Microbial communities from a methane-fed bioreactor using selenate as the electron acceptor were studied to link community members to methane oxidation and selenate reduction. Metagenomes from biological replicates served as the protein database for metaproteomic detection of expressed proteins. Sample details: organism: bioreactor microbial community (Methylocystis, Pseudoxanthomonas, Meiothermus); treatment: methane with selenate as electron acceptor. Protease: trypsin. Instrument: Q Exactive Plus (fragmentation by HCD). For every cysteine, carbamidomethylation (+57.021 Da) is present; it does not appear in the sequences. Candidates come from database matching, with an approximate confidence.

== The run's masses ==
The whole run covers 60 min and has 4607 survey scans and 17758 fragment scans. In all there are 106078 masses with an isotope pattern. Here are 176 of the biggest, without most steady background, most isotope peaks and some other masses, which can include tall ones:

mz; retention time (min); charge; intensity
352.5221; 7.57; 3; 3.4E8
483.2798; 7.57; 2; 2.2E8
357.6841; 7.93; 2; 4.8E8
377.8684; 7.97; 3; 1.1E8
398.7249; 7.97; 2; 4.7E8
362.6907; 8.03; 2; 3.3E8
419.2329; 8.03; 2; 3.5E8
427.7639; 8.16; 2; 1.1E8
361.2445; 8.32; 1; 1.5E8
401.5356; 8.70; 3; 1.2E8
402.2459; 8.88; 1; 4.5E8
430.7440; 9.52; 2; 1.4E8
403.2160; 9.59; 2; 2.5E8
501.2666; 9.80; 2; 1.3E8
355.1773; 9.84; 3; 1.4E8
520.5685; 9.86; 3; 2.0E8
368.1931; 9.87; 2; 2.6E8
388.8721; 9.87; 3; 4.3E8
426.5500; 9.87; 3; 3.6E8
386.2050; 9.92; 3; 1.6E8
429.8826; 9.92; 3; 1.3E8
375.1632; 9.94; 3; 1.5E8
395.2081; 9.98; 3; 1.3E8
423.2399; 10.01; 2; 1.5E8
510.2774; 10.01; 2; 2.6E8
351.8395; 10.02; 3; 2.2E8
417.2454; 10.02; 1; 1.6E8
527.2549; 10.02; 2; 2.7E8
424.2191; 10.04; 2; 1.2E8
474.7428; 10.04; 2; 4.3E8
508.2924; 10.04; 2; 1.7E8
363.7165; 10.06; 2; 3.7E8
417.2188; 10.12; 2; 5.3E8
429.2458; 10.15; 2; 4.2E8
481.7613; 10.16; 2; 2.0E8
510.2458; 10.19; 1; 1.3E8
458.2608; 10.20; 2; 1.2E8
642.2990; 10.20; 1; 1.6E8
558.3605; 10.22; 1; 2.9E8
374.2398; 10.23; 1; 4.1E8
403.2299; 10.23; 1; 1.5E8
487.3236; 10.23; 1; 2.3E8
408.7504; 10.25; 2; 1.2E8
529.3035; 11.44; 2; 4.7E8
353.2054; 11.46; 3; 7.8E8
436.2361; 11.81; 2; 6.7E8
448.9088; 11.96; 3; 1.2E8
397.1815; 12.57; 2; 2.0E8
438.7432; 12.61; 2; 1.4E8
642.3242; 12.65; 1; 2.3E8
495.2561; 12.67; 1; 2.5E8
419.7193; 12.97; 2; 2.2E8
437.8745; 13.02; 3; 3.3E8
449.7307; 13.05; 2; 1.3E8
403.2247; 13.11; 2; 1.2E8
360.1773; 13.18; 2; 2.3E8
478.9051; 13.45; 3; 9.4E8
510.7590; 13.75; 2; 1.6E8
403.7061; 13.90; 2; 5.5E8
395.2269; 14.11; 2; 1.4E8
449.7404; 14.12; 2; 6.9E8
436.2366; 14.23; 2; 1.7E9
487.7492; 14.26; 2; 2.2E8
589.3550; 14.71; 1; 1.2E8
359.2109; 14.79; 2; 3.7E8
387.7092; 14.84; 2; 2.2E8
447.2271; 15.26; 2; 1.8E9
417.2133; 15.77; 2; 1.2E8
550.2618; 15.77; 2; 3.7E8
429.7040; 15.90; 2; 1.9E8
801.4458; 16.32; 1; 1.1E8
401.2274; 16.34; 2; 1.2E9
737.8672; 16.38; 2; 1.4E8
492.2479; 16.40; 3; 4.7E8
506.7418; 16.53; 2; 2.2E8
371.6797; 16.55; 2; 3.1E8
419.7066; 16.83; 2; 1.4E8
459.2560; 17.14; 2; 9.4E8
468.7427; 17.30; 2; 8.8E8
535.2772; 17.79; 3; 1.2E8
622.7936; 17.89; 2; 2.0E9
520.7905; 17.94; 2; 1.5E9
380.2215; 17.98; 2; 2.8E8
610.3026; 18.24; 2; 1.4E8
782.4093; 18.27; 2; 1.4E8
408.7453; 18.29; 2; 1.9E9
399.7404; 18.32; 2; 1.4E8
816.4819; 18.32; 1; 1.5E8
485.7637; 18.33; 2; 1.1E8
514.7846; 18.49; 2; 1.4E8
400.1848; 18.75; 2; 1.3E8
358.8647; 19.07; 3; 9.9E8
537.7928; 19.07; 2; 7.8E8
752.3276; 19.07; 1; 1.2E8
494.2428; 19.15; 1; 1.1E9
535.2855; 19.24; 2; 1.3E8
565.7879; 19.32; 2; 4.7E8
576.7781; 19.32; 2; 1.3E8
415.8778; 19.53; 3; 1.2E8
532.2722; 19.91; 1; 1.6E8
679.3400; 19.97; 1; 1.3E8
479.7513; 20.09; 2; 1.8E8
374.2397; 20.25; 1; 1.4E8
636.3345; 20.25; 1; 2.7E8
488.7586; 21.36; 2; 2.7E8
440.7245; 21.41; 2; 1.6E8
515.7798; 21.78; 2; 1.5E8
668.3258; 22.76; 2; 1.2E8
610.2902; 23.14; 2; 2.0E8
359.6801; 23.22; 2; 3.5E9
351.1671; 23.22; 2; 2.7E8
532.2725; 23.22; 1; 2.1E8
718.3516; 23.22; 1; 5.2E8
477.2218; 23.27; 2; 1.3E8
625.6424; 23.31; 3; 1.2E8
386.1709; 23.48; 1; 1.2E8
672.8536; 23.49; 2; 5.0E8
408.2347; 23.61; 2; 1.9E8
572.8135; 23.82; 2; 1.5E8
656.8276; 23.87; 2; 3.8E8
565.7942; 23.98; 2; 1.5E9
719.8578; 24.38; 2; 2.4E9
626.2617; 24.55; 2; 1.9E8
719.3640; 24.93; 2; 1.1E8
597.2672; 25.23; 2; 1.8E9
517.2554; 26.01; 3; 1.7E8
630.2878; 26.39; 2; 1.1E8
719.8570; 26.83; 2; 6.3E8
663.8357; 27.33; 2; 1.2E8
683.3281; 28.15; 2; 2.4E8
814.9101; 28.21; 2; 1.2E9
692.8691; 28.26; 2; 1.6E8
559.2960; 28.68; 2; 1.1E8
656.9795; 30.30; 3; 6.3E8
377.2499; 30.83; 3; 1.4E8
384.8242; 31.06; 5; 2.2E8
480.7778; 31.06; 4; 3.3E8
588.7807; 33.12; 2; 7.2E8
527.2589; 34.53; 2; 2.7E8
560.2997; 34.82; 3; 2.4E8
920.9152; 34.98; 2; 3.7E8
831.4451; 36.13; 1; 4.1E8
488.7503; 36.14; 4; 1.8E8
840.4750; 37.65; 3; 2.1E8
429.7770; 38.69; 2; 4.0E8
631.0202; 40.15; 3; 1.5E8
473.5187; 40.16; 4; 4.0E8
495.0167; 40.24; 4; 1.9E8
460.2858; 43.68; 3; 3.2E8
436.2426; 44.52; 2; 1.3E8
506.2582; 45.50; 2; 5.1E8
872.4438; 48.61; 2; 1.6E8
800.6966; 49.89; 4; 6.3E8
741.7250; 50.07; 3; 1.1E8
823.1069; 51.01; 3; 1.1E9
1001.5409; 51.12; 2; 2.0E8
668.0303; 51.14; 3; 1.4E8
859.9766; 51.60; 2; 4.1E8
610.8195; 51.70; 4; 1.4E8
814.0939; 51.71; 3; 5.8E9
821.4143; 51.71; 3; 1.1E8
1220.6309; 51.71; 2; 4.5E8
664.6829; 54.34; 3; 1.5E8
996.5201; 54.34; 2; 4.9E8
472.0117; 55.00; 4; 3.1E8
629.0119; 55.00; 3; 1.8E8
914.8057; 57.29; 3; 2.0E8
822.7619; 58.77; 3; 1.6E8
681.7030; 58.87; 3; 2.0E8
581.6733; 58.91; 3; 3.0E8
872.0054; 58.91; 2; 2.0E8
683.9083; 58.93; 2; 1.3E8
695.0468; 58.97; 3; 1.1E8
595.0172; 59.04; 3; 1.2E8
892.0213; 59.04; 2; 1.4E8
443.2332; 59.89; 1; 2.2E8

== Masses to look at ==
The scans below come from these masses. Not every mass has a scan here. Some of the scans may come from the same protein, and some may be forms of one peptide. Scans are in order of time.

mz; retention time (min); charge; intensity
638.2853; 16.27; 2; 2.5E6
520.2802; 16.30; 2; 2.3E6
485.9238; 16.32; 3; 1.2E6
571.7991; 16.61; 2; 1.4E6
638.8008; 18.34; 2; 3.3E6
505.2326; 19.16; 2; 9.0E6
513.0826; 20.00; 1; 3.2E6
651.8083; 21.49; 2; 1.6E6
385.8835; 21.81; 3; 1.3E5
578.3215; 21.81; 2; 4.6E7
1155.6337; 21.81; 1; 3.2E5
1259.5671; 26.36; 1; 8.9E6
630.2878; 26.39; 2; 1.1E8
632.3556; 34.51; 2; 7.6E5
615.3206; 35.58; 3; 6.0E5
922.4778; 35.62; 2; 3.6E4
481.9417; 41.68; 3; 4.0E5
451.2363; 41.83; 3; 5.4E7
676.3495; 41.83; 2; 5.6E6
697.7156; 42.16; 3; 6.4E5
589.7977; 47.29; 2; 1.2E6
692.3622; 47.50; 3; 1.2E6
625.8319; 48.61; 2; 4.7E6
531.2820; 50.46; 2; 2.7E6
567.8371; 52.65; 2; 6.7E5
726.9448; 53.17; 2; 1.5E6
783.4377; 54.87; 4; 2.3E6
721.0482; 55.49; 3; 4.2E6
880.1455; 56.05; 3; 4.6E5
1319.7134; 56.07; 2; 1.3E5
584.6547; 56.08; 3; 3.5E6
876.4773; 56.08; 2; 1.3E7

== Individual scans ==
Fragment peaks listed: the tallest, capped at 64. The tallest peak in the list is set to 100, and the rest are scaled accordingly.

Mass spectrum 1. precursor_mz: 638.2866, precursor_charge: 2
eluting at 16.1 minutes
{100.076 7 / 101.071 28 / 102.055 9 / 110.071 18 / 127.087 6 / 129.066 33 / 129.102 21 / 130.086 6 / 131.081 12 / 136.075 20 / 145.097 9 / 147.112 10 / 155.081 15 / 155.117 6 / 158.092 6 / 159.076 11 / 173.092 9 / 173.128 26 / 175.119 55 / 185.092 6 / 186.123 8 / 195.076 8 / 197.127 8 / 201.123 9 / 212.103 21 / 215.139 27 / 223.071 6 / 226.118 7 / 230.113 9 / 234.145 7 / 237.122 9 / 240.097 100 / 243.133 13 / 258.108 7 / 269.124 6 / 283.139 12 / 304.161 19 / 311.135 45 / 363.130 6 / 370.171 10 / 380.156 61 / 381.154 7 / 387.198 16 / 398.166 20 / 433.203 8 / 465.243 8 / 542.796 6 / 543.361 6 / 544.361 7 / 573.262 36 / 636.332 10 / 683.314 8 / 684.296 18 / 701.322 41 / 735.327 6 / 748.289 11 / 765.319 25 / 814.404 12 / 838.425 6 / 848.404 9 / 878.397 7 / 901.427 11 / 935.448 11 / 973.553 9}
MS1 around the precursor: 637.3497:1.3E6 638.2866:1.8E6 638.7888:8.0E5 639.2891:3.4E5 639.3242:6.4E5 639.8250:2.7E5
Candidate sequences: {"(-17.03)-QQASIQGM(+15.99)EER": "confident"}
From: Methanol dehydrogenase [cytochrome c] subunit 2 (LMG27198_46110, A0A9W6LUL7, Methylocystis echinoides)
Explained peaks:
m/z 101.071: imm(Q)
m/z 102.055: imm(E)
m/z 158.092: y1-NH3
m/z 175.119: y1
m/z 212.103: a2
m/z 223.071: b2-NH3
m/z 240.097: b2
m/z 283.139: a3
m/z 304.161: y2
m/z 311.135: b3
m/z 370.171: a4
m/z 380.156: b4-H2O
m/z 398.166: b4
m/z 433.203: y3
m/z 573.262: y5-CH4SO
m/z 701.322: y6-CH4SO
m/z 748.289: y6-NH3
m/z 765.319: y6
m/z 814.404: y7-CH4SO
m/z 878.397: y7

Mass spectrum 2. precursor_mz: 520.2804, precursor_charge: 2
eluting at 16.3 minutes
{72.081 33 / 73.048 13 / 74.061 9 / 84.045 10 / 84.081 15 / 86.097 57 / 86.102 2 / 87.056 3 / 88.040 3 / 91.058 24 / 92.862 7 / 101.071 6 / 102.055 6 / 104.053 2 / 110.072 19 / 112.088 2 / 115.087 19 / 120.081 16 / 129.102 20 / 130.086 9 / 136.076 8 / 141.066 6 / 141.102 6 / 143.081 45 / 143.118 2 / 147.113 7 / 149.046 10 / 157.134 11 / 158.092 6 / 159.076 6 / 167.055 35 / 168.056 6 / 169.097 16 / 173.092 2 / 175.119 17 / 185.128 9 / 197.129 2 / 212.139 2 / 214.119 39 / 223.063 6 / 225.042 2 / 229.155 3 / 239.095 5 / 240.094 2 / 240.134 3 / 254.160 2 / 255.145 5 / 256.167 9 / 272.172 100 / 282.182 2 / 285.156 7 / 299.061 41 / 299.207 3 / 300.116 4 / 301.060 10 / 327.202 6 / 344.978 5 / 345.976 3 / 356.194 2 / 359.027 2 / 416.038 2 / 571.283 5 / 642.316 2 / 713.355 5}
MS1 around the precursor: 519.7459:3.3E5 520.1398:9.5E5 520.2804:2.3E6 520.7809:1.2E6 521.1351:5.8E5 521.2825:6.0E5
Candidate sequences: {"AAALAAPSDPR": "confident"}
From: Alpha-2-macroglobulin (LMG27198_31420, A0A9W6GWH2, Methylocystis echinoides)
Explained peaks:
m/z 86.097: imm(L/I)
m/z 88.040: imm(D)
m/z 112.088: imm(R-NH3)
m/z 115.087: a2
m/z 141.102: internal AP-CO
m/z 143.081: b2
m/z 157.134: internal AL-CO
m/z 158.092: y1-NH3
m/z 169.097: internal AP
m/z 175.119: y1
m/z 185.128: internal AL
m/z 214.119: b3
m/z 240.134: internal AAP
m/z 254.160: y2-H2O
m/z 255.145: y2-NH3
m/z 256.167: internal AAL
m/z 272.172: y2
m/z 299.207: a4
m/z 300.116: internal PSD
m/z 327.202: b4
m/z 571.283: y5
m/z 642.316: y6
m/z 713.355: y7

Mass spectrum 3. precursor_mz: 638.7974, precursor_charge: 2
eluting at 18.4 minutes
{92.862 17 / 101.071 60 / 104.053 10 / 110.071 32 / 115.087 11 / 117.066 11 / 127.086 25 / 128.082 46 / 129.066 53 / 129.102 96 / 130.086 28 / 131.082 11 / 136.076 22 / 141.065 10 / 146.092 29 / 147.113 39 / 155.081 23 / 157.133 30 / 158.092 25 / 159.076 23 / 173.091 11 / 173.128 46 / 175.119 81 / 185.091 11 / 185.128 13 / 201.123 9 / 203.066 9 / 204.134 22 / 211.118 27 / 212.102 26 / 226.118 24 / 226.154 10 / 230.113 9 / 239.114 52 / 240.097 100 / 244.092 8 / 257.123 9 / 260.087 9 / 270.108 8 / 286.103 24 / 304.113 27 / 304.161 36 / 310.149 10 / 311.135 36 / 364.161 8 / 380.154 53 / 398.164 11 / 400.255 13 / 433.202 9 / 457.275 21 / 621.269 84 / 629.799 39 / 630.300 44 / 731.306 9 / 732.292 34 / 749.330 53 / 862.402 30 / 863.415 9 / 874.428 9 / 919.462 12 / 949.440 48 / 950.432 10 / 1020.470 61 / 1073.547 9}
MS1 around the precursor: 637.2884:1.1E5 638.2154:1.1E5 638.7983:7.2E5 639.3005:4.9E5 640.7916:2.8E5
Against scan 1, the neutral mass is about 1.02 Da heavier. Shared peaks include scan 1's y1, y2 and y3.
Candidate sequences: {"QQASIQGMEER": "fairly confident"}
From: Methanol dehydrogenase [cytochrome c] subunit 2 (LMG27198_46110, A0A9W6LUL7, Methylocystis echinoides)
Explained peaks:
m/z 101.071: a1
m/z 104.053: imm(M)
m/z 131.082: internal AS-CO
m/z 141.065: internal AS-H2O
m/z 158.092: y1-NH3
m/z 159.076: internal AS
m/z 173.128: internal SI-CO
m/z 175.119: y1
m/z 201.123: internal SI
m/z 239.114: b2-H2O
m/z 240.097: b2-NH3
m/z 257.123: b2
m/z 304.161: y2
m/z 310.149: b3-H2O
m/z 311.135: y5^2+
m/z 398.164: b4-NH3
m/z 433.202: y3
m/z 621.269: y5
m/z 629.799: prec-H2O^2+
m/z 630.300: prec-NH3^2+
m/z 731.306: y6-H2O
m/z 732.292: y6-NH3
m/z 749.330: y6
m/z 862.402: y7
m/z 949.440: y8
m/z 1020.470: y9

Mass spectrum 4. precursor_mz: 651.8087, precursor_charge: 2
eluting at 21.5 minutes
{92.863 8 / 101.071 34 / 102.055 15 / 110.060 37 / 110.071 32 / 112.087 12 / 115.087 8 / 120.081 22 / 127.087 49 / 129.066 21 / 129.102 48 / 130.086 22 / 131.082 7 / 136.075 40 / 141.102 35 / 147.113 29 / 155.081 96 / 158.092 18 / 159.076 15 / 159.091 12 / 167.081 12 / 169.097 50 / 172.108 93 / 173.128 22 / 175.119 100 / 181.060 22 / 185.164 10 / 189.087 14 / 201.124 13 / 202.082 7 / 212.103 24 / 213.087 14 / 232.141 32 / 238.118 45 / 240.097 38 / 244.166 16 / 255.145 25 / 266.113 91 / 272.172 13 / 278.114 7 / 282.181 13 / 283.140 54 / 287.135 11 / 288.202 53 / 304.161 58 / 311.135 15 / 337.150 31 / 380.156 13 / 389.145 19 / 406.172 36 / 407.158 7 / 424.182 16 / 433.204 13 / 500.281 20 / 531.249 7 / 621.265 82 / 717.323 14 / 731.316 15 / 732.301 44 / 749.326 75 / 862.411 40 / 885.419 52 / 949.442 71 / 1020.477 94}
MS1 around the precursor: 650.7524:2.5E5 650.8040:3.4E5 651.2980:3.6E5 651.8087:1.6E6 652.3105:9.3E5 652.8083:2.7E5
Relative to scan 3, this peptide measures about 26.02 Da heavier. Recurring here: that scan's y2, y3, y5, y5^2+, y6, y7, y8 and y9. Shifted by that mass: scan 3's b2 to 283.140.
Candidate sequences: {"(+26.02)-QQASIQGMEER": "fairly confident"}
From: Methanol dehydrogenase [cytochrome c] subunit 2 (LMG27198_46110, A0A9W6LUL7, Methylocystis echinoides)
Explained peaks:
m/z 101.071: imm(Q)
m/z 102.055: imm(E)
m/z 112.087: imm(R-NH3)
m/z 127.087: a1
m/z 131.082: internal AS-CO
m/z 155.081: b1
m/z 158.092: y1-NH3
m/z 159.076: internal AS
m/z 173.128: internal SI-CO
m/z 175.119: y1
m/z 201.124: internal SI
m/z 255.145: a2
m/z 266.113: b2-NH3
m/z 283.140: b2
m/z 287.135: y2-NH3
m/z 304.161: y2
m/z 311.135: y5^2+
m/z 337.150: b3-NH3
m/z 424.182: b4-NH3
m/z 433.204: y3
m/z 621.265: y5
m/z 731.316: y6-H2O
m/z 732.301: y6-NH3
m/z 749.326: y6
m/z 862.411: y7
m/z 949.442: y8
m/z 1020.477: y9

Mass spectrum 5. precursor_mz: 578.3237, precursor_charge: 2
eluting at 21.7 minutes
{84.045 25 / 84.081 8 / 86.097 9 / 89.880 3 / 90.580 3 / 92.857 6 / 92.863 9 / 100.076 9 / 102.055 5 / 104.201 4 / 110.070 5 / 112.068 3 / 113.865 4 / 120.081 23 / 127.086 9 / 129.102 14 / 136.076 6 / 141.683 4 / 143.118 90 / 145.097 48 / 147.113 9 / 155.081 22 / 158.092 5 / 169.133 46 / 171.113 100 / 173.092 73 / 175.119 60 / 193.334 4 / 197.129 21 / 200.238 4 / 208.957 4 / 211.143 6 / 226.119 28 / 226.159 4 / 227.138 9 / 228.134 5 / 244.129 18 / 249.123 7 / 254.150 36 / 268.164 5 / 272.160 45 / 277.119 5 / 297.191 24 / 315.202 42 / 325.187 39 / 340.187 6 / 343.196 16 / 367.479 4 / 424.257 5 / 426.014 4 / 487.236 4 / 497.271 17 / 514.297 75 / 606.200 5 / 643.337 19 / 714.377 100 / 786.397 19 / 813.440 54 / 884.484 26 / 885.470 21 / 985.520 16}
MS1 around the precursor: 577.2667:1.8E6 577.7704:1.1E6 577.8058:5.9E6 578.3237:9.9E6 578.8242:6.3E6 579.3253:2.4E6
Candidate sequences: {"VATAVAEPLER": "confident"}
From: DNA-directed RNA polymerase subunit alpha (rpoA, A0ABX6EL25, Methylocystis rosea)
Explained peaks:
m/z 84.045: imm(E-H2O)
m/z 86.097: imm(L/I)
m/z 102.055: imm(E)
m/z 143.118: a2
m/z 145.097: internal AT-CO
m/z 155.081: internal AT-H2O
m/z 158.092: y1-NH3
m/z 171.113: b2
m/z 173.092: internal AT
m/z 175.119: y1
m/z 211.143: internal PL
m/z 226.119: internal ATA-H2O
m/z 244.129: internal ATA
m/z 254.150: b3-H2O
m/z 272.160: b3
m/z 315.202: a4
m/z 325.187: b4-H2O
m/z 340.187: internal EPL
m/z 343.196: b4
m/z 424.257: b5-H2O
m/z 497.271: y4-NH3
m/z 514.297: y4
m/z 643.337: y5
m/z 714.377: y6
m/z 813.440: y7
m/z 884.484: y8
m/z 985.520: y9

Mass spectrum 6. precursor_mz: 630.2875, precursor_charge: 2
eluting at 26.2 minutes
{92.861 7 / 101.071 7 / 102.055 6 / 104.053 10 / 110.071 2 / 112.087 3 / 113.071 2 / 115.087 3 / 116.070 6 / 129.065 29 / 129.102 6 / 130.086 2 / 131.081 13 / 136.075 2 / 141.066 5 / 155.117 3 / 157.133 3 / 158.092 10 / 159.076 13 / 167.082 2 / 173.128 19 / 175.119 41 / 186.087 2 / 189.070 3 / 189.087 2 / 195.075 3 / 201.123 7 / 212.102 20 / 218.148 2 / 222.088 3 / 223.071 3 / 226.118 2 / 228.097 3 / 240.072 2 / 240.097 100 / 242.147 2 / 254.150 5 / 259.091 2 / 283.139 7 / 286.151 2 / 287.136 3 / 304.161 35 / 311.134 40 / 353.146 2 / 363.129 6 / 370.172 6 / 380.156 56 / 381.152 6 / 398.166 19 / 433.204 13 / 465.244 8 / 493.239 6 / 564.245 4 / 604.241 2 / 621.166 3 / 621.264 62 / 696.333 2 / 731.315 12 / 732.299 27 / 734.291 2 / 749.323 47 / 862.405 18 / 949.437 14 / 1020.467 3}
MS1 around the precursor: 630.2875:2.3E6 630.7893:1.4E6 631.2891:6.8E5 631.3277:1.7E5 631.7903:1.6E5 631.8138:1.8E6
Against scan 1, the neutral mass is about 16.00 Da lighter. Shared peaks include scan 1's b2, b3, b4, y1, y2 and y3. Moved by the same mass: scan 1's y6 to 749.323, y7 to 862.405.
Candidate sequences: {"(-17.03)-QQASIQGMEER": "confident"}
From: Methanol dehydrogenase [cytochrome c] subunit 2 (LMG27198_46110, A0A9W6LUL7, Methylocystis echinoides)
Explained peaks:
m/z 101.071: imm(Q)
m/z 102.055: imm(E)
m/z 104.053: imm(M)
m/z 112.087: imm(R-NH3)
m/z 131.081: internal AS-CO
m/z 141.066: internal AS-H2O
m/z 158.092: y1-NH3
m/z 159.076: internal AS
m/z 173.128: internal SI-CO
m/z 175.119: y1
m/z 186.087: internal QG
m/z 189.070: internal GM
m/z 201.123: internal SI
m/z 212.102: a2
m/z 222.088: b2-H2O
m/z 223.071: b2-NH3
m/z 240.097: b2
m/z 242.147: internal IQ
m/z 259.091: internal EE
m/z 283.139: a3
m/z 286.151: y2-H2O
m/z 287.136: y2-NH3
m/z 304.161: y2
m/z 311.134: b3
m/z 370.172: a4
m/z 380.156: b4-H2O
m/z 398.166: b4
m/z 433.204: y3
m/z 493.239: b5-H2O
m/z 564.245: y4
m/z 604.241: y5-NH3
m/z 621.264: y5
m/z 696.333: b7
m/z 731.315: y6-H2O
m/z 732.299: y6-NH3
m/z 749.323: y6
m/z 862.405: y7
m/z 949.437: y8
m/z 1020.467: y9

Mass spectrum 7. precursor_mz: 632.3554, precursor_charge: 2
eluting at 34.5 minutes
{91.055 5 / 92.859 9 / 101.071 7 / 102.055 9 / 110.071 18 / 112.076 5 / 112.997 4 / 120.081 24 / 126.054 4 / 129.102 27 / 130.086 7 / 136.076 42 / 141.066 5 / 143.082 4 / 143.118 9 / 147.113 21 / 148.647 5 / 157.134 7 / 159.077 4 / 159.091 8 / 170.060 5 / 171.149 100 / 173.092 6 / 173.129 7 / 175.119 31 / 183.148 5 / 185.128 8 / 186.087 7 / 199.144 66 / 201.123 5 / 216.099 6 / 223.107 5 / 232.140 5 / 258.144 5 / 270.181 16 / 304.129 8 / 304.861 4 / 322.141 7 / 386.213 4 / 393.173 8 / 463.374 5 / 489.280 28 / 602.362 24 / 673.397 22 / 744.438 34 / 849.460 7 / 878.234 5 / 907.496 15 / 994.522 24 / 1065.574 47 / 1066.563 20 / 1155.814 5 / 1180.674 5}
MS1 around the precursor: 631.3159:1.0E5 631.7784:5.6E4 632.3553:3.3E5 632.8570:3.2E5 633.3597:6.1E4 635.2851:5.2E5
Candidate sequences: {"VVASYAALGSIGR": "confident"}
From: Channel protein TolC (EHO51_06265, A0A3G8M3Y8, Methylocystis rosea)
Explained peaks:
m/z 136.076: imm(Y)
m/z 141.066: internal AS-H2O
m/z 143.082: internal AA
m/z 157.134: internal AL-CO
m/z 159.077: internal AS
m/z 171.149: a2
m/z 173.129: internal SI-CO
m/z 175.119: y1
m/z 185.128: internal AL
m/z 199.144: b2
m/z 201.123: internal SI
m/z 232.140: y2
m/z 258.144: internal VAS
m/z 270.181: b3
m/z 304.129: internal ASY-H2O
m/z 322.141: internal ASY
m/z 393.173: internal ASYA
m/z 489.280: y5
m/z 602.362: y6
m/z 673.397: y7
m/z 744.438: y8
m/z 907.496: y9
m/z 994.522: y10
m/z 1065.574: y11

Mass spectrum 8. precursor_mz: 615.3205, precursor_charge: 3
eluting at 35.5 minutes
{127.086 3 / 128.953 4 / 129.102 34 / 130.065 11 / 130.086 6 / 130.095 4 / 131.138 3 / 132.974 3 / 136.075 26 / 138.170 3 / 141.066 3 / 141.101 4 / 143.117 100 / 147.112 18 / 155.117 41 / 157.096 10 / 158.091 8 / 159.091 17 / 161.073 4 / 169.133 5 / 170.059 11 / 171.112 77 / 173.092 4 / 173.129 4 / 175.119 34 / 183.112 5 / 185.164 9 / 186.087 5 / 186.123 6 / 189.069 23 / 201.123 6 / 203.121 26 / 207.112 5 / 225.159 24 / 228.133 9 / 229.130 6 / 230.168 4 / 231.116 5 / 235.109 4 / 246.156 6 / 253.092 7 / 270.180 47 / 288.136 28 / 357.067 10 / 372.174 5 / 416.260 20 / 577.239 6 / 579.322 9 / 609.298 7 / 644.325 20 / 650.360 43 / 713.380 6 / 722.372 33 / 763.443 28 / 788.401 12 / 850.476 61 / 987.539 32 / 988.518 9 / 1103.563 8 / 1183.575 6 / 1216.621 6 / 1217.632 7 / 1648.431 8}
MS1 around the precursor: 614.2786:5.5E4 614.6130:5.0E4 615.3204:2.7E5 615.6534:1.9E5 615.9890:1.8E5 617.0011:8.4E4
Candidate sequences: {"GLVMGVANDHSIAYGIAR": "confident"}
From: Enoyl-[acyl-carrier-protein] reductase [NADH] (fabI_1, A0A9W6GQZ1, Methylocystis echinoides)
Explained peaks:
m/z 129.102: internal GV-CO
m/z 136.075: imm(Y)
m/z 143.117: a2
m/z 157.096: internal GV
m/z 158.091: y1-NH3
m/z 161.073: internal MG-CO
m/z 171.112: b2
m/z 173.129: internal SI-CO
m/z 175.119: y1
m/z 183.112: internal SI-H2O
m/z 186.087: internal AN
m/z 189.069: internal MG
m/z 201.123: internal SI
m/z 203.121: internal VM-CO
m/z 207.112: internal AY-CO
m/z 228.133: internal GVA
m/z 229.130: y2-NH3
m/z 231.116: internal VM
m/z 235.109: internal AY
m/z 246.156: y2
m/z 253.092: internal DH
m/z 270.180: b3
m/z 288.136: internal VMG
m/z 416.260: y4
m/z 579.322: y5
m/z 644.325: y12^2+
m/z 650.360: y6
m/z 722.372: y14^2+
m/z 763.443: y7
m/z 850.476: y8
m/z 987.539: y9

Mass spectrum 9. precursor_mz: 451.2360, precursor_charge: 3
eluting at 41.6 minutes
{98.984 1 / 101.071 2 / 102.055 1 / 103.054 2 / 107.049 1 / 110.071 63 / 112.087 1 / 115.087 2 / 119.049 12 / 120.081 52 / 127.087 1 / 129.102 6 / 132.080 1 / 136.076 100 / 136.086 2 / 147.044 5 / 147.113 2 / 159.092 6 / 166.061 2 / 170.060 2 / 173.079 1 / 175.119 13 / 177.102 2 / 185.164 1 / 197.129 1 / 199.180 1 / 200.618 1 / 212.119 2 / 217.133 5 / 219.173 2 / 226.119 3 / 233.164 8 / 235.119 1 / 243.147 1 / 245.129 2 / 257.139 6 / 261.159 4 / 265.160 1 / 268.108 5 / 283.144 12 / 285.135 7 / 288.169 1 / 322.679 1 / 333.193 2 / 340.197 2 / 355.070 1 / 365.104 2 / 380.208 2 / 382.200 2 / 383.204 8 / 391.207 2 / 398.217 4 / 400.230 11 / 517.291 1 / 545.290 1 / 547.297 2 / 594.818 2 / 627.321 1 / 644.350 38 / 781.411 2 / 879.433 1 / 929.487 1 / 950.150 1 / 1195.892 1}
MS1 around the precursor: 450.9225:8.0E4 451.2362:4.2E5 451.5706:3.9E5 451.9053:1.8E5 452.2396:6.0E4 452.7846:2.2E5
Candidate sequences: {"YFLFHPFPQR": "confident"}
From: TonB-dependent receptor (F7D13_11040, A0ABX6EM50, Methylocystis rosea)
Explained peaks:
m/z 101.071: imm(Q)
m/z 110.071: imm(H)
m/z 112.087: imm(R-NH3)
m/z 120.081: imm(F)
m/z 136.076: imm(Y)
m/z 175.119: y1
m/z 200.618: y3^2+
m/z 217.133: internal PF-CO
m/z 226.119: internal PQ
m/z 233.164: internal FL-CO
m/z 235.119: internal HP
m/z 245.129: internal PF
m/z 257.139: internal FH-CO
m/z 261.159: internal FL
m/z 283.144: a2
m/z 285.135: internal FH
m/z 322.679: y5^2+
m/z 383.204: y3-NH3
m/z 391.207: y6^2+
m/z 398.217: internal LFH
m/z 400.230: y3
m/z 545.290: internal FLFH
m/z 547.297: y4
m/z 594.818: y9^2+
m/z 627.321: y5-NH3
m/z 644.350: y5
m/z 781.411: y6

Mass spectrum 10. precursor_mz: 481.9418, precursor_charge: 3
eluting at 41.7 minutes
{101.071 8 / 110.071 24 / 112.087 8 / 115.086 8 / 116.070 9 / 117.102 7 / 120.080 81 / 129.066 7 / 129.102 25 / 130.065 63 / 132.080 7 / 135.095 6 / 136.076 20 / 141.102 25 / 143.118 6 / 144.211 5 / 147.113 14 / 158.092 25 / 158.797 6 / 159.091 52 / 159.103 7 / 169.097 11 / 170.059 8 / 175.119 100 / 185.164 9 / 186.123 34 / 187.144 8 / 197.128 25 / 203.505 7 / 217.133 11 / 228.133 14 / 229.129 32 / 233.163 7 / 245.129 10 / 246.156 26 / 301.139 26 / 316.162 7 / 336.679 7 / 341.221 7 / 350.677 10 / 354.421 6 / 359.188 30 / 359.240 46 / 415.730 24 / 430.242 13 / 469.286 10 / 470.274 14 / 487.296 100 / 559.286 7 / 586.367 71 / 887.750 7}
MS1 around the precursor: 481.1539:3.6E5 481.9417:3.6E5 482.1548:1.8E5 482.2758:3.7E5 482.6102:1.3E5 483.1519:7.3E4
Candidate sequences: unknown

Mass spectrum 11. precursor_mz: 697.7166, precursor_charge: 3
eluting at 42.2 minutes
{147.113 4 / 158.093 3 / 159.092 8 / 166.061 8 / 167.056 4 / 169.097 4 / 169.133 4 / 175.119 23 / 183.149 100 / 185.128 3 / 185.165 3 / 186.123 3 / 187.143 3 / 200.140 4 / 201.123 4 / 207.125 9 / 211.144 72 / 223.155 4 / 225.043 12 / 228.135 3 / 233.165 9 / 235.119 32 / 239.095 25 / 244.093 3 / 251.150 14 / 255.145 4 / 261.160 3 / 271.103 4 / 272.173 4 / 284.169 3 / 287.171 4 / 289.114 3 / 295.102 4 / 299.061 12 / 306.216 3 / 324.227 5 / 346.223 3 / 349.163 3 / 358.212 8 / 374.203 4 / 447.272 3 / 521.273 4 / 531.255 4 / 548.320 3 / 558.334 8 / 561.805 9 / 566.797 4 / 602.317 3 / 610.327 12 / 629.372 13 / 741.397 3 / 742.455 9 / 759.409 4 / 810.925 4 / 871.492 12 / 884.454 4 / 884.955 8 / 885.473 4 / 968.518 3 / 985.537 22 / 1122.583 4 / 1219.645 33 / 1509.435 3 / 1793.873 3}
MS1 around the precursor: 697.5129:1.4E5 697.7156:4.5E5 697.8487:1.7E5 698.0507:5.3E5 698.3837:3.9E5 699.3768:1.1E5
Candidate sequences: {"LPIFSGSGLPHNELAAQIAR": "confident"}
From: V-type ATP synthase beta chain (atpB, D3PQJ4, Meiothermus ruber)
Explained peaks:
m/z 158.093: y1-NH3
m/z 175.119: y1
m/z 183.149: a2
m/z 185.128: internal LA
m/z 207.125: internal PH-CO
m/z 211.144: b2
m/z 233.165: internal IF-CO
m/z 235.119: internal PH
m/z 244.093: internal NE
m/z 261.160: internal IF
m/z 289.114: internal SGSG
m/z 306.216: b3-H2O
m/z 324.227: b3
m/z 349.163: internal PHN
m/z 358.212: internal PIF
m/z 558.334: b5
m/z 561.805: y10^2+
m/z 602.317: b12-NH3^2+
m/z 610.327: y11^2+
m/z 629.372: y6
m/z 741.397: b8-H2O
m/z 742.455: y7
m/z 759.409: b8
m/z 810.925: y16^2+
m/z 871.492: y8
m/z 884.454: y17^2+
m/z 884.955: y17^2+ isotope
m/z 968.518: y9-NH3
m/z 985.537: y9
m/z 1122.583: y10
m/z 1219.645: y11

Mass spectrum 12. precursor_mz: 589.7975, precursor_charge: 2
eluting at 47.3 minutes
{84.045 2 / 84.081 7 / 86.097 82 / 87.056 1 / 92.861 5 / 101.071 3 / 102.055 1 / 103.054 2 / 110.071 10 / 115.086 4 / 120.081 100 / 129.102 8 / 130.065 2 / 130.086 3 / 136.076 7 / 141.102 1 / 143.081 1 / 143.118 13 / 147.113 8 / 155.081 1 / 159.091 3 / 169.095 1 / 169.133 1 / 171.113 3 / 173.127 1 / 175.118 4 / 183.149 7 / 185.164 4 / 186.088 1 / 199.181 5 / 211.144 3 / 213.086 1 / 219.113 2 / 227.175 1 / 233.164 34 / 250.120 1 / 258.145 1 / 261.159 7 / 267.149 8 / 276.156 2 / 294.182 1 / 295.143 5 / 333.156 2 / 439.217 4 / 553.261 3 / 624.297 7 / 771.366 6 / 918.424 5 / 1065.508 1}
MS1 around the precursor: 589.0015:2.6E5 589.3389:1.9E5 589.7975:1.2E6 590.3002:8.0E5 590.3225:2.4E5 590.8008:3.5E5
Candidate sequences: {"LFFFANYEK": "confident"}
From: Carboxypeptidase regulatory-like domain-containing protein (H4W19_08400, A0A7G6URU5, Pseudoxanthomonas mexicana)
Explained peaks:
m/z 84.045: imm(E-H2O)
m/z 84.081: imm(K-NH3)
m/z 86.097: imm(L/I)
m/z 87.056: imm(N)
m/z 102.055: imm(E)
m/z 120.081: imm(F)
m/z 129.102: y1-H2O
m/z 130.086: y1-NH3
m/z 136.076: imm(Y)
m/z 147.113: y1
m/z 186.088: internal AN
m/z 219.113: internal FA
m/z 233.164: a2
m/z 258.145: y2-H2O
m/z 261.159: b2
m/z 267.149: internal FF-CO
m/z 276.156: y2
m/z 295.143: internal FF
m/z 333.156: internal FAN
m/z 439.217: y3
m/z 553.261: y4
m/z 624.297: y5
m/z 771.366: y6
m/z 918.424: y7
m/z 1065.508: y8

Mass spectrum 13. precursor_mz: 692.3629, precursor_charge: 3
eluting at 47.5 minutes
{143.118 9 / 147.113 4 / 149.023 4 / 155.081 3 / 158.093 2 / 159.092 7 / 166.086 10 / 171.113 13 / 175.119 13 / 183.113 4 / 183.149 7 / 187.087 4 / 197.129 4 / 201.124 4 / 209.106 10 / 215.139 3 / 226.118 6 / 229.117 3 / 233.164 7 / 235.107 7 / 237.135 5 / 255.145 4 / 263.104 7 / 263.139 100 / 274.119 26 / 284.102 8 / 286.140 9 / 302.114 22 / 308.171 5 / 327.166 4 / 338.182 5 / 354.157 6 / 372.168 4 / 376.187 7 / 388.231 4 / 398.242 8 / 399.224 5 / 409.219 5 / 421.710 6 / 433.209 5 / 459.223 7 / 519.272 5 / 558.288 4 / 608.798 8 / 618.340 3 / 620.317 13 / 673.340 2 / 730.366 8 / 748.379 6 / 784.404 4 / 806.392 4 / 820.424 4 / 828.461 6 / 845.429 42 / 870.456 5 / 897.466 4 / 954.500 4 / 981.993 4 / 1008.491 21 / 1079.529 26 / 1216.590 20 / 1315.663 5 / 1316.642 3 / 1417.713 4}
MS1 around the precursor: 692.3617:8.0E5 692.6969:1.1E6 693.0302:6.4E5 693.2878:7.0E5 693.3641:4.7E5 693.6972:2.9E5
Candidate sequences: {"LGVDFLTIHAFP(+15.99)QTMAAAR": "leaning", "LGVDFLTIH(+15.99)AFPQTMAAAR": "doubtful"}
Too few site-determining ions to place the modification firmly.
From: Orotidine 5'-phosphate decarboxylase (pyrF, A0ABX6EFU1, Methylocystis rosea)
Explained peaks for the first candidate:
m/z 143.118: a2
m/z 158.093: y1-NH3
m/z 171.113: b2
m/z 175.119: y1
m/z 376.187: internal DFL
m/z 388.231: y4
m/z 519.272: y5
m/z 608.798: y11^2+
m/z 620.317: y6
m/z 730.366: y7-H2O
m/z 748.379: y7
m/z 1008.491: y9
m/z 1079.529: y10
m/z 1216.590: y11

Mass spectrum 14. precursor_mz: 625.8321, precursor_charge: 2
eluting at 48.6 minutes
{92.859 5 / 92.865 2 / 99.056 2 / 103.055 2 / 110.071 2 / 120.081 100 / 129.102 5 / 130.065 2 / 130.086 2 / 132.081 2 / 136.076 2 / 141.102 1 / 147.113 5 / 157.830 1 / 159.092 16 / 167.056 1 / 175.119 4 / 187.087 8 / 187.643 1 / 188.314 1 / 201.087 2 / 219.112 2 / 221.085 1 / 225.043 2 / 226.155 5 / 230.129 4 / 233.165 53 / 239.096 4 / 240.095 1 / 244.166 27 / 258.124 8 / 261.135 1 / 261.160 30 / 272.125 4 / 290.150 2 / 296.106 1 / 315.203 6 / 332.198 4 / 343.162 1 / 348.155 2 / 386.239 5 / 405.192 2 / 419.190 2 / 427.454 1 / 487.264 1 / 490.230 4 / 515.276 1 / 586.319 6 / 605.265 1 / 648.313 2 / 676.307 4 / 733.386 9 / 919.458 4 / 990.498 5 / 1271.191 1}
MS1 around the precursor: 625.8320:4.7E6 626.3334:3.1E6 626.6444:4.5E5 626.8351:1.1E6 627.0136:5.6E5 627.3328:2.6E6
Candidate sequences: {"FLAWFAQ(+0.98)AAPK": "confident"}
From: Aminopeptidase (LMG27198_09390, A0A9W6GRV4, Methylocystis echinoides)
Explained peaks:
m/z 120.081: imm(F)
m/z 129.102: y1-H2O
m/z 130.086: y1-NH3
m/z 147.113: y1
m/z 159.092: imm(W)
m/z 201.087: internal AQ(+0.98)
m/z 219.112: internal FA
m/z 226.155: y2-H2O
m/z 230.129: internal AW-CO
m/z 233.165: a2
m/z 244.166: y2
m/z 258.124: internal AW
m/z 261.160: b2
m/z 272.125: internal AQ(+0.98)A
m/z 315.203: y3
m/z 332.198: b3
m/z 343.162: internal AQ(+0.98)AA
m/z 348.155: internal FAQ(+0.98)
m/z 386.239: y4
m/z 405.192: internal AWF
m/z 419.190: internal FAQ(+0.98)A
m/z 515.276: y5
m/z 586.319: y6
m/z 733.386: y7
m/z 919.458: y8
m/z 990.498: y9

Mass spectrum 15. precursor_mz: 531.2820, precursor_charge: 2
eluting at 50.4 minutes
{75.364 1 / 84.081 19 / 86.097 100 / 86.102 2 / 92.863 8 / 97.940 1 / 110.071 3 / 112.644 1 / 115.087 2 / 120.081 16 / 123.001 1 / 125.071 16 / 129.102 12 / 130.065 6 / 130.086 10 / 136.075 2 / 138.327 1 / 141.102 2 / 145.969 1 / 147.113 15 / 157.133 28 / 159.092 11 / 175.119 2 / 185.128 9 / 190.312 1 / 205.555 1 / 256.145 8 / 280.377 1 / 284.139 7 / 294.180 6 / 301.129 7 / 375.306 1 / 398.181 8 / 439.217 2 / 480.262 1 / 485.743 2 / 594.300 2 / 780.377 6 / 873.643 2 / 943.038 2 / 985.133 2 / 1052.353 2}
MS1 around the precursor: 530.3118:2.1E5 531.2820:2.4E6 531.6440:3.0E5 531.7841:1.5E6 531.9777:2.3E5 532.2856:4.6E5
Candidate sequences: {"LAPWNWFK": "confident"}
From: Hsp20/alpha crystallin family protein (EA658_01435, A0ABY1WHR6, Pseudoxanthomonas winnipegensis)
Explained peaks:
m/z 84.081: imm(K-NH3)
m/z 86.097: imm(L/I)
m/z 120.081: imm(F)
m/z 129.102: y1-H2O
m/z 130.086: y1-NH3
m/z 147.113: y1
m/z 157.133: a2
m/z 159.092: imm(W)
m/z 185.128: b2
m/z 256.145: internal PW-CO
m/z 284.139: internal PW
m/z 294.180: y2
m/z 301.129: internal WN
m/z 398.181: internal PWN
m/z 439.217: y6^2+
m/z 480.262: y3
m/z 594.300: y4
m/z 780.377: y5

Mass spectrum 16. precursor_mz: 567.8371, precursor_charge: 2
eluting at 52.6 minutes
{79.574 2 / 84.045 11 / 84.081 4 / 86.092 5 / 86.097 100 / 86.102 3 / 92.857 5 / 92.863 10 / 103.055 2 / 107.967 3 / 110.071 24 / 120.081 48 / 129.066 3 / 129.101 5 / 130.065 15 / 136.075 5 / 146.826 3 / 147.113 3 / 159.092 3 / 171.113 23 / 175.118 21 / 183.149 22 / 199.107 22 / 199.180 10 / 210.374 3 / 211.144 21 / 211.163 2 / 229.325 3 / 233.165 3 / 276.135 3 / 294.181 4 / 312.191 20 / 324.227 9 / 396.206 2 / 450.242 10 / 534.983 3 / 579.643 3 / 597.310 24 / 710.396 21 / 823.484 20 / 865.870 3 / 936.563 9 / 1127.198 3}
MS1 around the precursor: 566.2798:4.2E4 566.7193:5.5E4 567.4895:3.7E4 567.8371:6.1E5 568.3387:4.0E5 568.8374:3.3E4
Candidate sequences: {"TPLLLFGAFR": "confident"}
From: Aminodeoxychorismate synthase component I (LMG27198_12190, A0A9W6LR99, Methylocystis echinoides)
Explained peaks:
m/z 86.097: imm(L/I)
m/z 120.081: imm(F)
m/z 129.066: internal GA
m/z 171.113: a2
m/z 175.118: y1
m/z 183.149: internal PL-CO
m/z 199.107: b2
m/z 211.144: internal PL
m/z 276.135: internal FGA
m/z 294.181: b3-H2O
m/z 312.191: b3
m/z 324.227: internal PLL
m/z 450.242: y4
m/z 597.310: y5
m/z 710.396: y6
m/z 823.484: y7
m/z 936.563: y8

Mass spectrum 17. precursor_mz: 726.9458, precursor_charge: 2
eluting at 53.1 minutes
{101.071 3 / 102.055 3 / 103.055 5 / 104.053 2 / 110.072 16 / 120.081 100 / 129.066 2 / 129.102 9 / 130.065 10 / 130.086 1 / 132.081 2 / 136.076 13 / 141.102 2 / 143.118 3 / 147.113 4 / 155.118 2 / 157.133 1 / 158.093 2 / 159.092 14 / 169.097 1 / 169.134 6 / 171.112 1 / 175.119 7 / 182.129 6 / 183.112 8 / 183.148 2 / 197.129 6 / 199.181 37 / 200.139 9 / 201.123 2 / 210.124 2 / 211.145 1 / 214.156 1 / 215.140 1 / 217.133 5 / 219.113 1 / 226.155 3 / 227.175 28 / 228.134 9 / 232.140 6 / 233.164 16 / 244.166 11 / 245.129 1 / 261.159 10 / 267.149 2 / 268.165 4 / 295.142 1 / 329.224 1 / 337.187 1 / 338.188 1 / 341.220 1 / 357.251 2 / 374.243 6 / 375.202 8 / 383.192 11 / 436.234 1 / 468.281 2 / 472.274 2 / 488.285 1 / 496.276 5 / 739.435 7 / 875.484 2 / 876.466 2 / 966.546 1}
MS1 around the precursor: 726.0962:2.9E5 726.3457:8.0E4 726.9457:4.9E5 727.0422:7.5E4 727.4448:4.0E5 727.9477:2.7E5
Candidate sequences: {"LIFINLPVADLPK": "confident"}
From: Lactoylglutathione lyase (F7D13_04425, A0ABX6EEV9, Methylocystis rosea)
Explained peaks:
m/z 120.081: imm(F)
m/z 129.102: y1-H2O
m/z 130.086: y1-NH3
m/z 143.118: internal VA-CO
m/z 147.113: y1
m/z 169.134: internal PV-CO
m/z 171.112: internal VA
m/z 183.148: internal LP-CO
m/z 197.129: internal PV
m/z 199.181: a2
m/z 200.139: internal IN-CO
m/z 211.145: internal LP
m/z 226.155: y2-H2O
m/z 227.175: b2
m/z 228.134: internal IN
m/z 233.164: internal IF-CO
m/z 244.166: y2
m/z 261.159: internal IF
m/z 268.165: internal PVA
m/z 341.220: internal INL
m/z 357.251: y3
m/z 374.243: b3
m/z 375.202: internal FIN
m/z 383.192: internal PVAD
m/z 472.274: y4
m/z 488.285: internal IFIN
m/z 496.276: internal PVADL
m/z 739.435: y7

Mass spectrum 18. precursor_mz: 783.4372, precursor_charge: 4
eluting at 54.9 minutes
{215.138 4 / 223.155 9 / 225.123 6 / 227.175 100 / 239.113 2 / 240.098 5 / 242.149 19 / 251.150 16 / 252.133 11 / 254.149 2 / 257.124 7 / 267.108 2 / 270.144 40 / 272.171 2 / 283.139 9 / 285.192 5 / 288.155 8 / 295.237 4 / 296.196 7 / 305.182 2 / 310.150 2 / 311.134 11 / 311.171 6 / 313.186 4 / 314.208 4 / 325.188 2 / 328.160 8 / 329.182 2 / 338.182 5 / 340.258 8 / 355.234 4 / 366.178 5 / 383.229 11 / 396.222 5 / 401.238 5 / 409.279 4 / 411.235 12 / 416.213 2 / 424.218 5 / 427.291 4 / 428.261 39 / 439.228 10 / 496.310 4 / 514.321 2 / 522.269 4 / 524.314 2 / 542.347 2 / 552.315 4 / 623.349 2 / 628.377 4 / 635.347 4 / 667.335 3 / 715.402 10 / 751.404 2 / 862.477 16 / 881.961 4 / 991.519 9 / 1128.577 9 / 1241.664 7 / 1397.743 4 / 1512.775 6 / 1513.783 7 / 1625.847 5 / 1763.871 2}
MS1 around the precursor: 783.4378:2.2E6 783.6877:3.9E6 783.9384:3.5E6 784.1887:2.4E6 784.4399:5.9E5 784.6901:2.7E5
Candidate sequences: {"ILLSSLQGAAITSIHIDGVLHEFSSIPGVR": "confident"}
From: DNA-directed RNA polymerase subunit alpha (rpoA, A0ABX6EL25, Methylocystis rosea)
Explained peaks:
m/z 215.138: internal IT
m/z 223.155: internal IH-CO
m/z 227.175: b2
m/z 239.113: internal HE-CO
m/z 242.149: internal LQ
m/z 251.150: internal IH
m/z 254.149: internal PGV
m/z 257.124: internal QGA
m/z 267.108: internal HE
m/z 270.144: internal LSS-H2O
m/z 288.155: internal LSS
m/z 296.196: internal LLS-H2O
m/z 311.171: internal SLQ-H2O
m/z 313.186: internal GAAI
m/z 314.208: internal LLS
m/z 328.160: internal QGAA
m/z 329.182: internal SLQ
m/z 338.182: internal SIH
m/z 340.258: b3
m/z 366.178: internal HID
m/z 401.238: internal LLSS
m/z 409.279: b4-H2O
m/z 411.235: y4-NH3
m/z 416.213: internal SSLQ
m/z 427.291: b4
m/z 428.261: y4
m/z 439.228: internal TSIH
m/z 496.310: b5-H2O
m/z 514.321: b5
m/z 524.314: y5-NH3
m/z 628.377: y6
m/z 715.402: y7
m/z 862.477: y8
m/z 881.961: y16^2+
m/z 991.519: y9
m/z 1128.577: y10
m/z 1241.664: y11
m/z 1397.743: y13
m/z 1512.775: y14
m/z 1513.783: y14 isotope
m/z 1625.847: y15

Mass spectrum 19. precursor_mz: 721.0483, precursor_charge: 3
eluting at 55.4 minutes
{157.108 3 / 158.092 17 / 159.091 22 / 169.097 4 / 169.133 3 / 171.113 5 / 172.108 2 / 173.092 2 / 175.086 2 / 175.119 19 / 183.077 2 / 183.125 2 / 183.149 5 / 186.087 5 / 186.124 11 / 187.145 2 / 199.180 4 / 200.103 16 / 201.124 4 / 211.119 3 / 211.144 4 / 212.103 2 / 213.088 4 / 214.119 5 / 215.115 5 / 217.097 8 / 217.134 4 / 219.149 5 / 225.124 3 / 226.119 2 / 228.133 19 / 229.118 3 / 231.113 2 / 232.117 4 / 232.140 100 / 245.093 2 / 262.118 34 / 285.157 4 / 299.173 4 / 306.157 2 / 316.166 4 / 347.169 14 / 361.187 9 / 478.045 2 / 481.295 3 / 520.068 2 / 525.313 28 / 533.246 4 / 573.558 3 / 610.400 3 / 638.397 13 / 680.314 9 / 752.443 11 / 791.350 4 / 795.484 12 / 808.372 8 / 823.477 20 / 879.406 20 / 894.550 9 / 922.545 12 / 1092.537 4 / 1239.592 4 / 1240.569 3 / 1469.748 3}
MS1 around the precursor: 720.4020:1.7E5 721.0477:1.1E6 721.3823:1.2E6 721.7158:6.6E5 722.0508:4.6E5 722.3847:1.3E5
Candidate sequences: {"RAPTVLNAVFNVAQFWDGR": "confident"}
From: Cytochrome-c peroxidase (F7D13_15315, A0ABX6EKG8, Methylocystis rosea)
Explained peaks:
m/z 157.108: y1-H2O
m/z 158.092: y1-NH3
m/z 159.091: imm(W)
m/z 169.097: internal AP
m/z 171.113: internal AV
m/z 172.108: internal AQ-CO
m/z 175.119: y1
m/z 186.087: internal NA
m/z 186.124: internal NV-CO
m/z 200.103: internal AQ
m/z 201.124: internal TV
m/z 211.119: b2-NH3
m/z 214.119: internal NV
m/z 215.115: y2-NH3
m/z 228.133: internal LN
m/z 232.140: y2
m/z 262.118: internal FN
m/z 285.157: internal NAV
m/z 299.173: internal LNA
m/z 347.169: y3
m/z 361.187: internal VFN
m/z 525.313: b5
m/z 533.246: y4
m/z 610.400: a6
m/z 638.397: b6
m/z 680.314: y5
m/z 752.443: b7
m/z 791.350: y6-NH3
m/z 795.484: a8
m/z 808.372: y6
m/z 823.477: b8
m/z 879.406: y7
m/z 894.550: a9
m/z 922.545: b9
m/z 1239.592: y10

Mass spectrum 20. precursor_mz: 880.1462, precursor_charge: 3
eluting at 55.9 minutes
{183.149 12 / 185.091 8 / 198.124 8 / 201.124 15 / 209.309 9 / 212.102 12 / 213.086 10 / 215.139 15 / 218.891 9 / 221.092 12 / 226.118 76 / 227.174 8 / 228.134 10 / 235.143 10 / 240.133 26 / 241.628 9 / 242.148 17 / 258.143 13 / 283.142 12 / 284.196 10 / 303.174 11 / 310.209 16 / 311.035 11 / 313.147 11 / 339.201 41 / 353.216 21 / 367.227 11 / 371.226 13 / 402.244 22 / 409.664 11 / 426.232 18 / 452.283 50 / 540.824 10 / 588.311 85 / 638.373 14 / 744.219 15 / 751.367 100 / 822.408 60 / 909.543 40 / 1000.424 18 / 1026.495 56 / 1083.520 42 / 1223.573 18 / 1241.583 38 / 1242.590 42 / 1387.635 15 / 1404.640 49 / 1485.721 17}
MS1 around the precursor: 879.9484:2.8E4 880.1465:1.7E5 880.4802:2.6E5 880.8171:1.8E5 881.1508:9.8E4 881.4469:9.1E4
Candidate sequences: {"VGITLLSPQLLVYGTGGFAYGEVQR": "fairly confident"}
From: Porin family protein (EHO51_14480, A0A3G8MAI7, Methylocystis rosea)
Explained peaks:
m/z 185.091: internal SP
m/z 198.124: internal PQ-CO
m/z 201.124: internal LS
m/z 215.139: internal IT
m/z 221.092: internal YG
m/z 226.118: internal PQ
m/z 227.174: internal LL
m/z 228.134: internal VQ
m/z 242.148: internal QL
m/z 303.174: y2
m/z 313.147: internal SPQ
m/z 339.201: internal PQL
m/z 353.216: b4-H2O
m/z 371.226: b4
m/z 402.244: y3
m/z 426.232: internal LSPQ
m/z 452.283: internal PQLL
m/z 588.311: y5
m/z 751.367: y6
m/z 822.408: y7
m/z 909.543: b9
m/z 1026.495: y9
m/z 1083.520: y10
m/z 1223.573: y12-H2O
m/z 1241.583: y12
m/z 1242.590: y12 isotope
m/z 1387.635: y13-NH3
m/z 1404.640: y13
m/z 1485.721: y14-H2O

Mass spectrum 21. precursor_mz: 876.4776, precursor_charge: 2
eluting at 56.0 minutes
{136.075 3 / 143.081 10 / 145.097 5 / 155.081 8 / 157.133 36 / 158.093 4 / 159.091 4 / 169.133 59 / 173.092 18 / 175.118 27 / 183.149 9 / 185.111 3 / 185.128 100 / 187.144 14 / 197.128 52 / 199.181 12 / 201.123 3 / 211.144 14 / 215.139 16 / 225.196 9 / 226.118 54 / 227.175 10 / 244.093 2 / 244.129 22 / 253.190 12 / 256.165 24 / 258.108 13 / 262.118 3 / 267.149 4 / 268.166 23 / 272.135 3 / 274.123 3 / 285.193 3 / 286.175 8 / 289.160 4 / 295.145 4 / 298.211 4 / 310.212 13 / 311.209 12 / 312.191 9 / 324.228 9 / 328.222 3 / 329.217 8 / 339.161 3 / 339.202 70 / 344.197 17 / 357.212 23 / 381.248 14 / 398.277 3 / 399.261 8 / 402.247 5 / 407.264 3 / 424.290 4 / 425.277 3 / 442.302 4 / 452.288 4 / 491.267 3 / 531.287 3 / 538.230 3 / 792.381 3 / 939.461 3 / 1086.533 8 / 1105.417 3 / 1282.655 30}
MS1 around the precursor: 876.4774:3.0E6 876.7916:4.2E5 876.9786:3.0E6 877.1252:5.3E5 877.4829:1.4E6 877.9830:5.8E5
Candidate sequences: {"LAATLPVFFFNEINR": "confident"}
From: ATPase AAA (moxR, A0A9W6GYU7, Methylocystis echinoides)
Explained peaks:
m/z 157.133: a2
m/z 158.093: y1-NH3
m/z 175.118: y1
m/z 185.128: b2
m/z 226.118: internal AAT-H2O
m/z 244.129: internal AAT
m/z 256.165: b3
m/z 268.166: internal ATL-H2O
m/z 272.135: y2-NH3
m/z 286.175: internal ATL
m/z 289.160: y2
m/z 310.212: internal LPV
m/z 312.191: internal TLP
m/z 329.217: a4
m/z 339.202: b4-H2O
m/z 344.197: internal PVF
m/z 357.212: b4
m/z 402.247: y3
m/z 452.288: b5-H2O
m/z 491.267: internal PVFF
m/z 531.287: y4
m/z 538.230: internal FFNE
m/z 939.461: y7
m/z 1086.533: y8
m/z 1282.655: y10

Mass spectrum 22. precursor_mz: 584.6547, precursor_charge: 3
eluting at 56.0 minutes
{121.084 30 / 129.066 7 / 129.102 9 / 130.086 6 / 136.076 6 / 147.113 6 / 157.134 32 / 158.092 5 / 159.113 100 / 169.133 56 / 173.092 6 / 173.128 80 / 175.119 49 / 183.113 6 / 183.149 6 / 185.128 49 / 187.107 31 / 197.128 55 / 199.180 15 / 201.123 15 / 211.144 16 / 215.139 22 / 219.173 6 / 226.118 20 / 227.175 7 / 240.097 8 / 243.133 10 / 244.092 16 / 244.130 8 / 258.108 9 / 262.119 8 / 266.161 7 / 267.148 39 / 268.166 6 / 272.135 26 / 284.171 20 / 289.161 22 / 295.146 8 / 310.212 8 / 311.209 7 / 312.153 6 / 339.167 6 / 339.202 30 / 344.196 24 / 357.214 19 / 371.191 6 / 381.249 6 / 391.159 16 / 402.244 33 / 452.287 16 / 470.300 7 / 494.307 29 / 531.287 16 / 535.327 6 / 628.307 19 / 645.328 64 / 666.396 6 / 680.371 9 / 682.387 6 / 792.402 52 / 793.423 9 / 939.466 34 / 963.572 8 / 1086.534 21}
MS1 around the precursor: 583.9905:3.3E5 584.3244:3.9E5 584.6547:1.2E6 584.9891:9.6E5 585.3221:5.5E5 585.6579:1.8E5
The same neutral mass as scan 21, in a different charge state and at about the same time. The peaks in common include scan 21's b2, b4, y1, y2, y3, y4, y7 and y8.
Candidate sequences: {"LAATLPVFFFNEINR": "confident"}
From: ATPase AAA (moxR, A0A9W6GYU7, Methylocystis echinoides)
Explained peaks:
m/z 157.134: a2
m/z 158.092: y1-NH3
m/z 175.119: y1
m/z 185.128: b2
m/z 226.118: internal AAT-H2O
m/z 244.130: internal AAT
m/z 272.135: y2-NH3
m/z 289.161: y2
m/z 310.212: internal LPV
m/z 339.202: b4-H2O
m/z 344.196: internal PVF
m/z 357.214: b4
m/z 391.159: internal FNE
m/z 402.244: y3
m/z 452.287: b5-H2O
m/z 470.300: b5
m/z 531.287: y4
m/z 628.307: y5-NH3
m/z 645.328: y5
m/z 792.402: y6
m/z 939.466: y7
m/z 1086.534: y8

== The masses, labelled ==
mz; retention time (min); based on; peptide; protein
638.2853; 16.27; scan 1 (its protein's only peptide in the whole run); (-17.03)-QQASIQGM(+15.99)EER; Methanol dehydrogenase [cytochrome c] subunit 2 (A0A9W6LUL7) (rests on one peptide)
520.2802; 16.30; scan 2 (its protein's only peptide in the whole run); AAALAAPSDPR; Alpha-2-macroglobulin (A0A9W6GWH2) (rests on one peptide)
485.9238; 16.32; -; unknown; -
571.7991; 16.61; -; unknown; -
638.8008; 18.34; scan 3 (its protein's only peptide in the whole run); QQASIQGMEER; Methanol dehydrogenase [cytochrome c] subunit 2 (A0A9W6LUL7) (rests on one peptide)
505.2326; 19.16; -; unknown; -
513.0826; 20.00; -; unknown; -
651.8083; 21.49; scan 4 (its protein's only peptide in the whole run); (+26.02)-QQASIQGMEER; Methanol dehydrogenase [cytochrome c] subunit 2 (A0A9W6LUL7) (rests on one peptide)
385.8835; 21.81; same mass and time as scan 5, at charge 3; VATAVAEPLER; rpoA
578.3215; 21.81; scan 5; VATAVAEPLER; rpoA
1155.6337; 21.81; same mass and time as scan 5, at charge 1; VATAVAEPLER; rpoA
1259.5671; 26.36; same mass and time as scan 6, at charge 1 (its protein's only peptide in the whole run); (-17.03)-QQASIQGMEER; Methanol dehydrogenase [cytochrome c] subunit 2 (A0A9W6LUL7) (rests on one peptide)
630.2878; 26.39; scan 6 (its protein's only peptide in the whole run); (-17.03)-QQASIQGMEER; Methanol dehydrogenase [cytochrome c] subunit 2 (A0A9W6LUL7) (rests on one peptide)
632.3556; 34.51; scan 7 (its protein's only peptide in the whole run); VVASYAALGSIGR; Channel protein TolC (A0A3G8M3Y8) (rests on one peptide)
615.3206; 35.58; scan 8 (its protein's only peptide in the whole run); GLVMGVANDHSIAYGIAR; Enoyl-[acyl-carrier-protein] reductase [NADH] (A0A9W6GQZ1) (rests on one peptide)
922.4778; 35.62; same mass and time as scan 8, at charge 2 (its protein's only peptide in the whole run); GLVMGVANDHSIAYGIAR; Enoyl-[acyl-carrier-protein] reductase [NADH] (A0A9W6GQZ1) (rests on one peptide)
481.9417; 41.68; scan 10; unknown; -
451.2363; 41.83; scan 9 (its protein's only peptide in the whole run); YFLFHPFPQR; TonB-dependent receptor (A0ABX6EM50) (rests on one peptide)
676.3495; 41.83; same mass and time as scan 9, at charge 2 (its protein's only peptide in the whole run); YFLFHPFPQR; TonB-dependent receptor (A0ABX6EM50) (rests on one peptide)
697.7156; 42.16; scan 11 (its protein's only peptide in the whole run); LPIFSGSGLPHNELAAQIAR; atpB (rests on one peptide)
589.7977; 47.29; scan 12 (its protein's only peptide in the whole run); LFFFANYEK; Carboxypeptidase regulatory-like domain-containing protein (A0A7G6URU5) (rests on one peptide)
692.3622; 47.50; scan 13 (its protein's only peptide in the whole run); LGVDFLTIHAFP(+15.99)QTMAAAR (site uncertain); pyrF (rests on one peptide)
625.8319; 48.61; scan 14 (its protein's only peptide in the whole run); FLAWFAQ(+0.98)AAPK; Aminopeptidase (A0A9W6GRV4) (rests on one peptide)
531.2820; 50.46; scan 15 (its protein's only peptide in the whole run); LAPWNWFK; Hsp20/alpha crystallin family protein (A0ABY1WHR6) (rests on one peptide)
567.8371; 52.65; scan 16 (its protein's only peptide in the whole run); TPLLLFGAFR; Aminodeoxychorismate synthase component I (A0A9W6LR99) (rests on one peptide)
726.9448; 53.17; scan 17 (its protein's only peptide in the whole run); LIFINLPVADLPK; Lactoylglutathione lyase (A0ABX6EEV9) (rests on one peptide)
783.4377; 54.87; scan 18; ILLSSLQGAAITSIHIDGVLHEFSSIPGVR; rpoA
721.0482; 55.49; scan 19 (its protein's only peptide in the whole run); RAPTVLNAVFNVAQFWDGR; Cytochrome-c peroxidase (A0ABX6EKG8) (rests on one peptide)
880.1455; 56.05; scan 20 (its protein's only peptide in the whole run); VGITLLSPQLLVYGTGGFAYGEVQR; Porin family protein (A0A3G8MAI7) (rests on one peptide)
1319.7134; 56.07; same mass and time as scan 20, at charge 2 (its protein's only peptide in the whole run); VGITLLSPQLLVYGTGGFAYGEVQR; Porin family protein (A0A3G8MAI7) (rests on one peptide)
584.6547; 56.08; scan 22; LAATLPVFFFNEINR; moxR
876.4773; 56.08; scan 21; LAATLPVFFFNEINR; moxR

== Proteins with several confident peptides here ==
- Scans 5 and 18: 2 peptides of DNA-directed RNA polymerase subunit alpha (rpoA, A0ABX6EL25, Methylocystis rosea). These scans cover residues 27-37 and 50-79 of its 339 residues.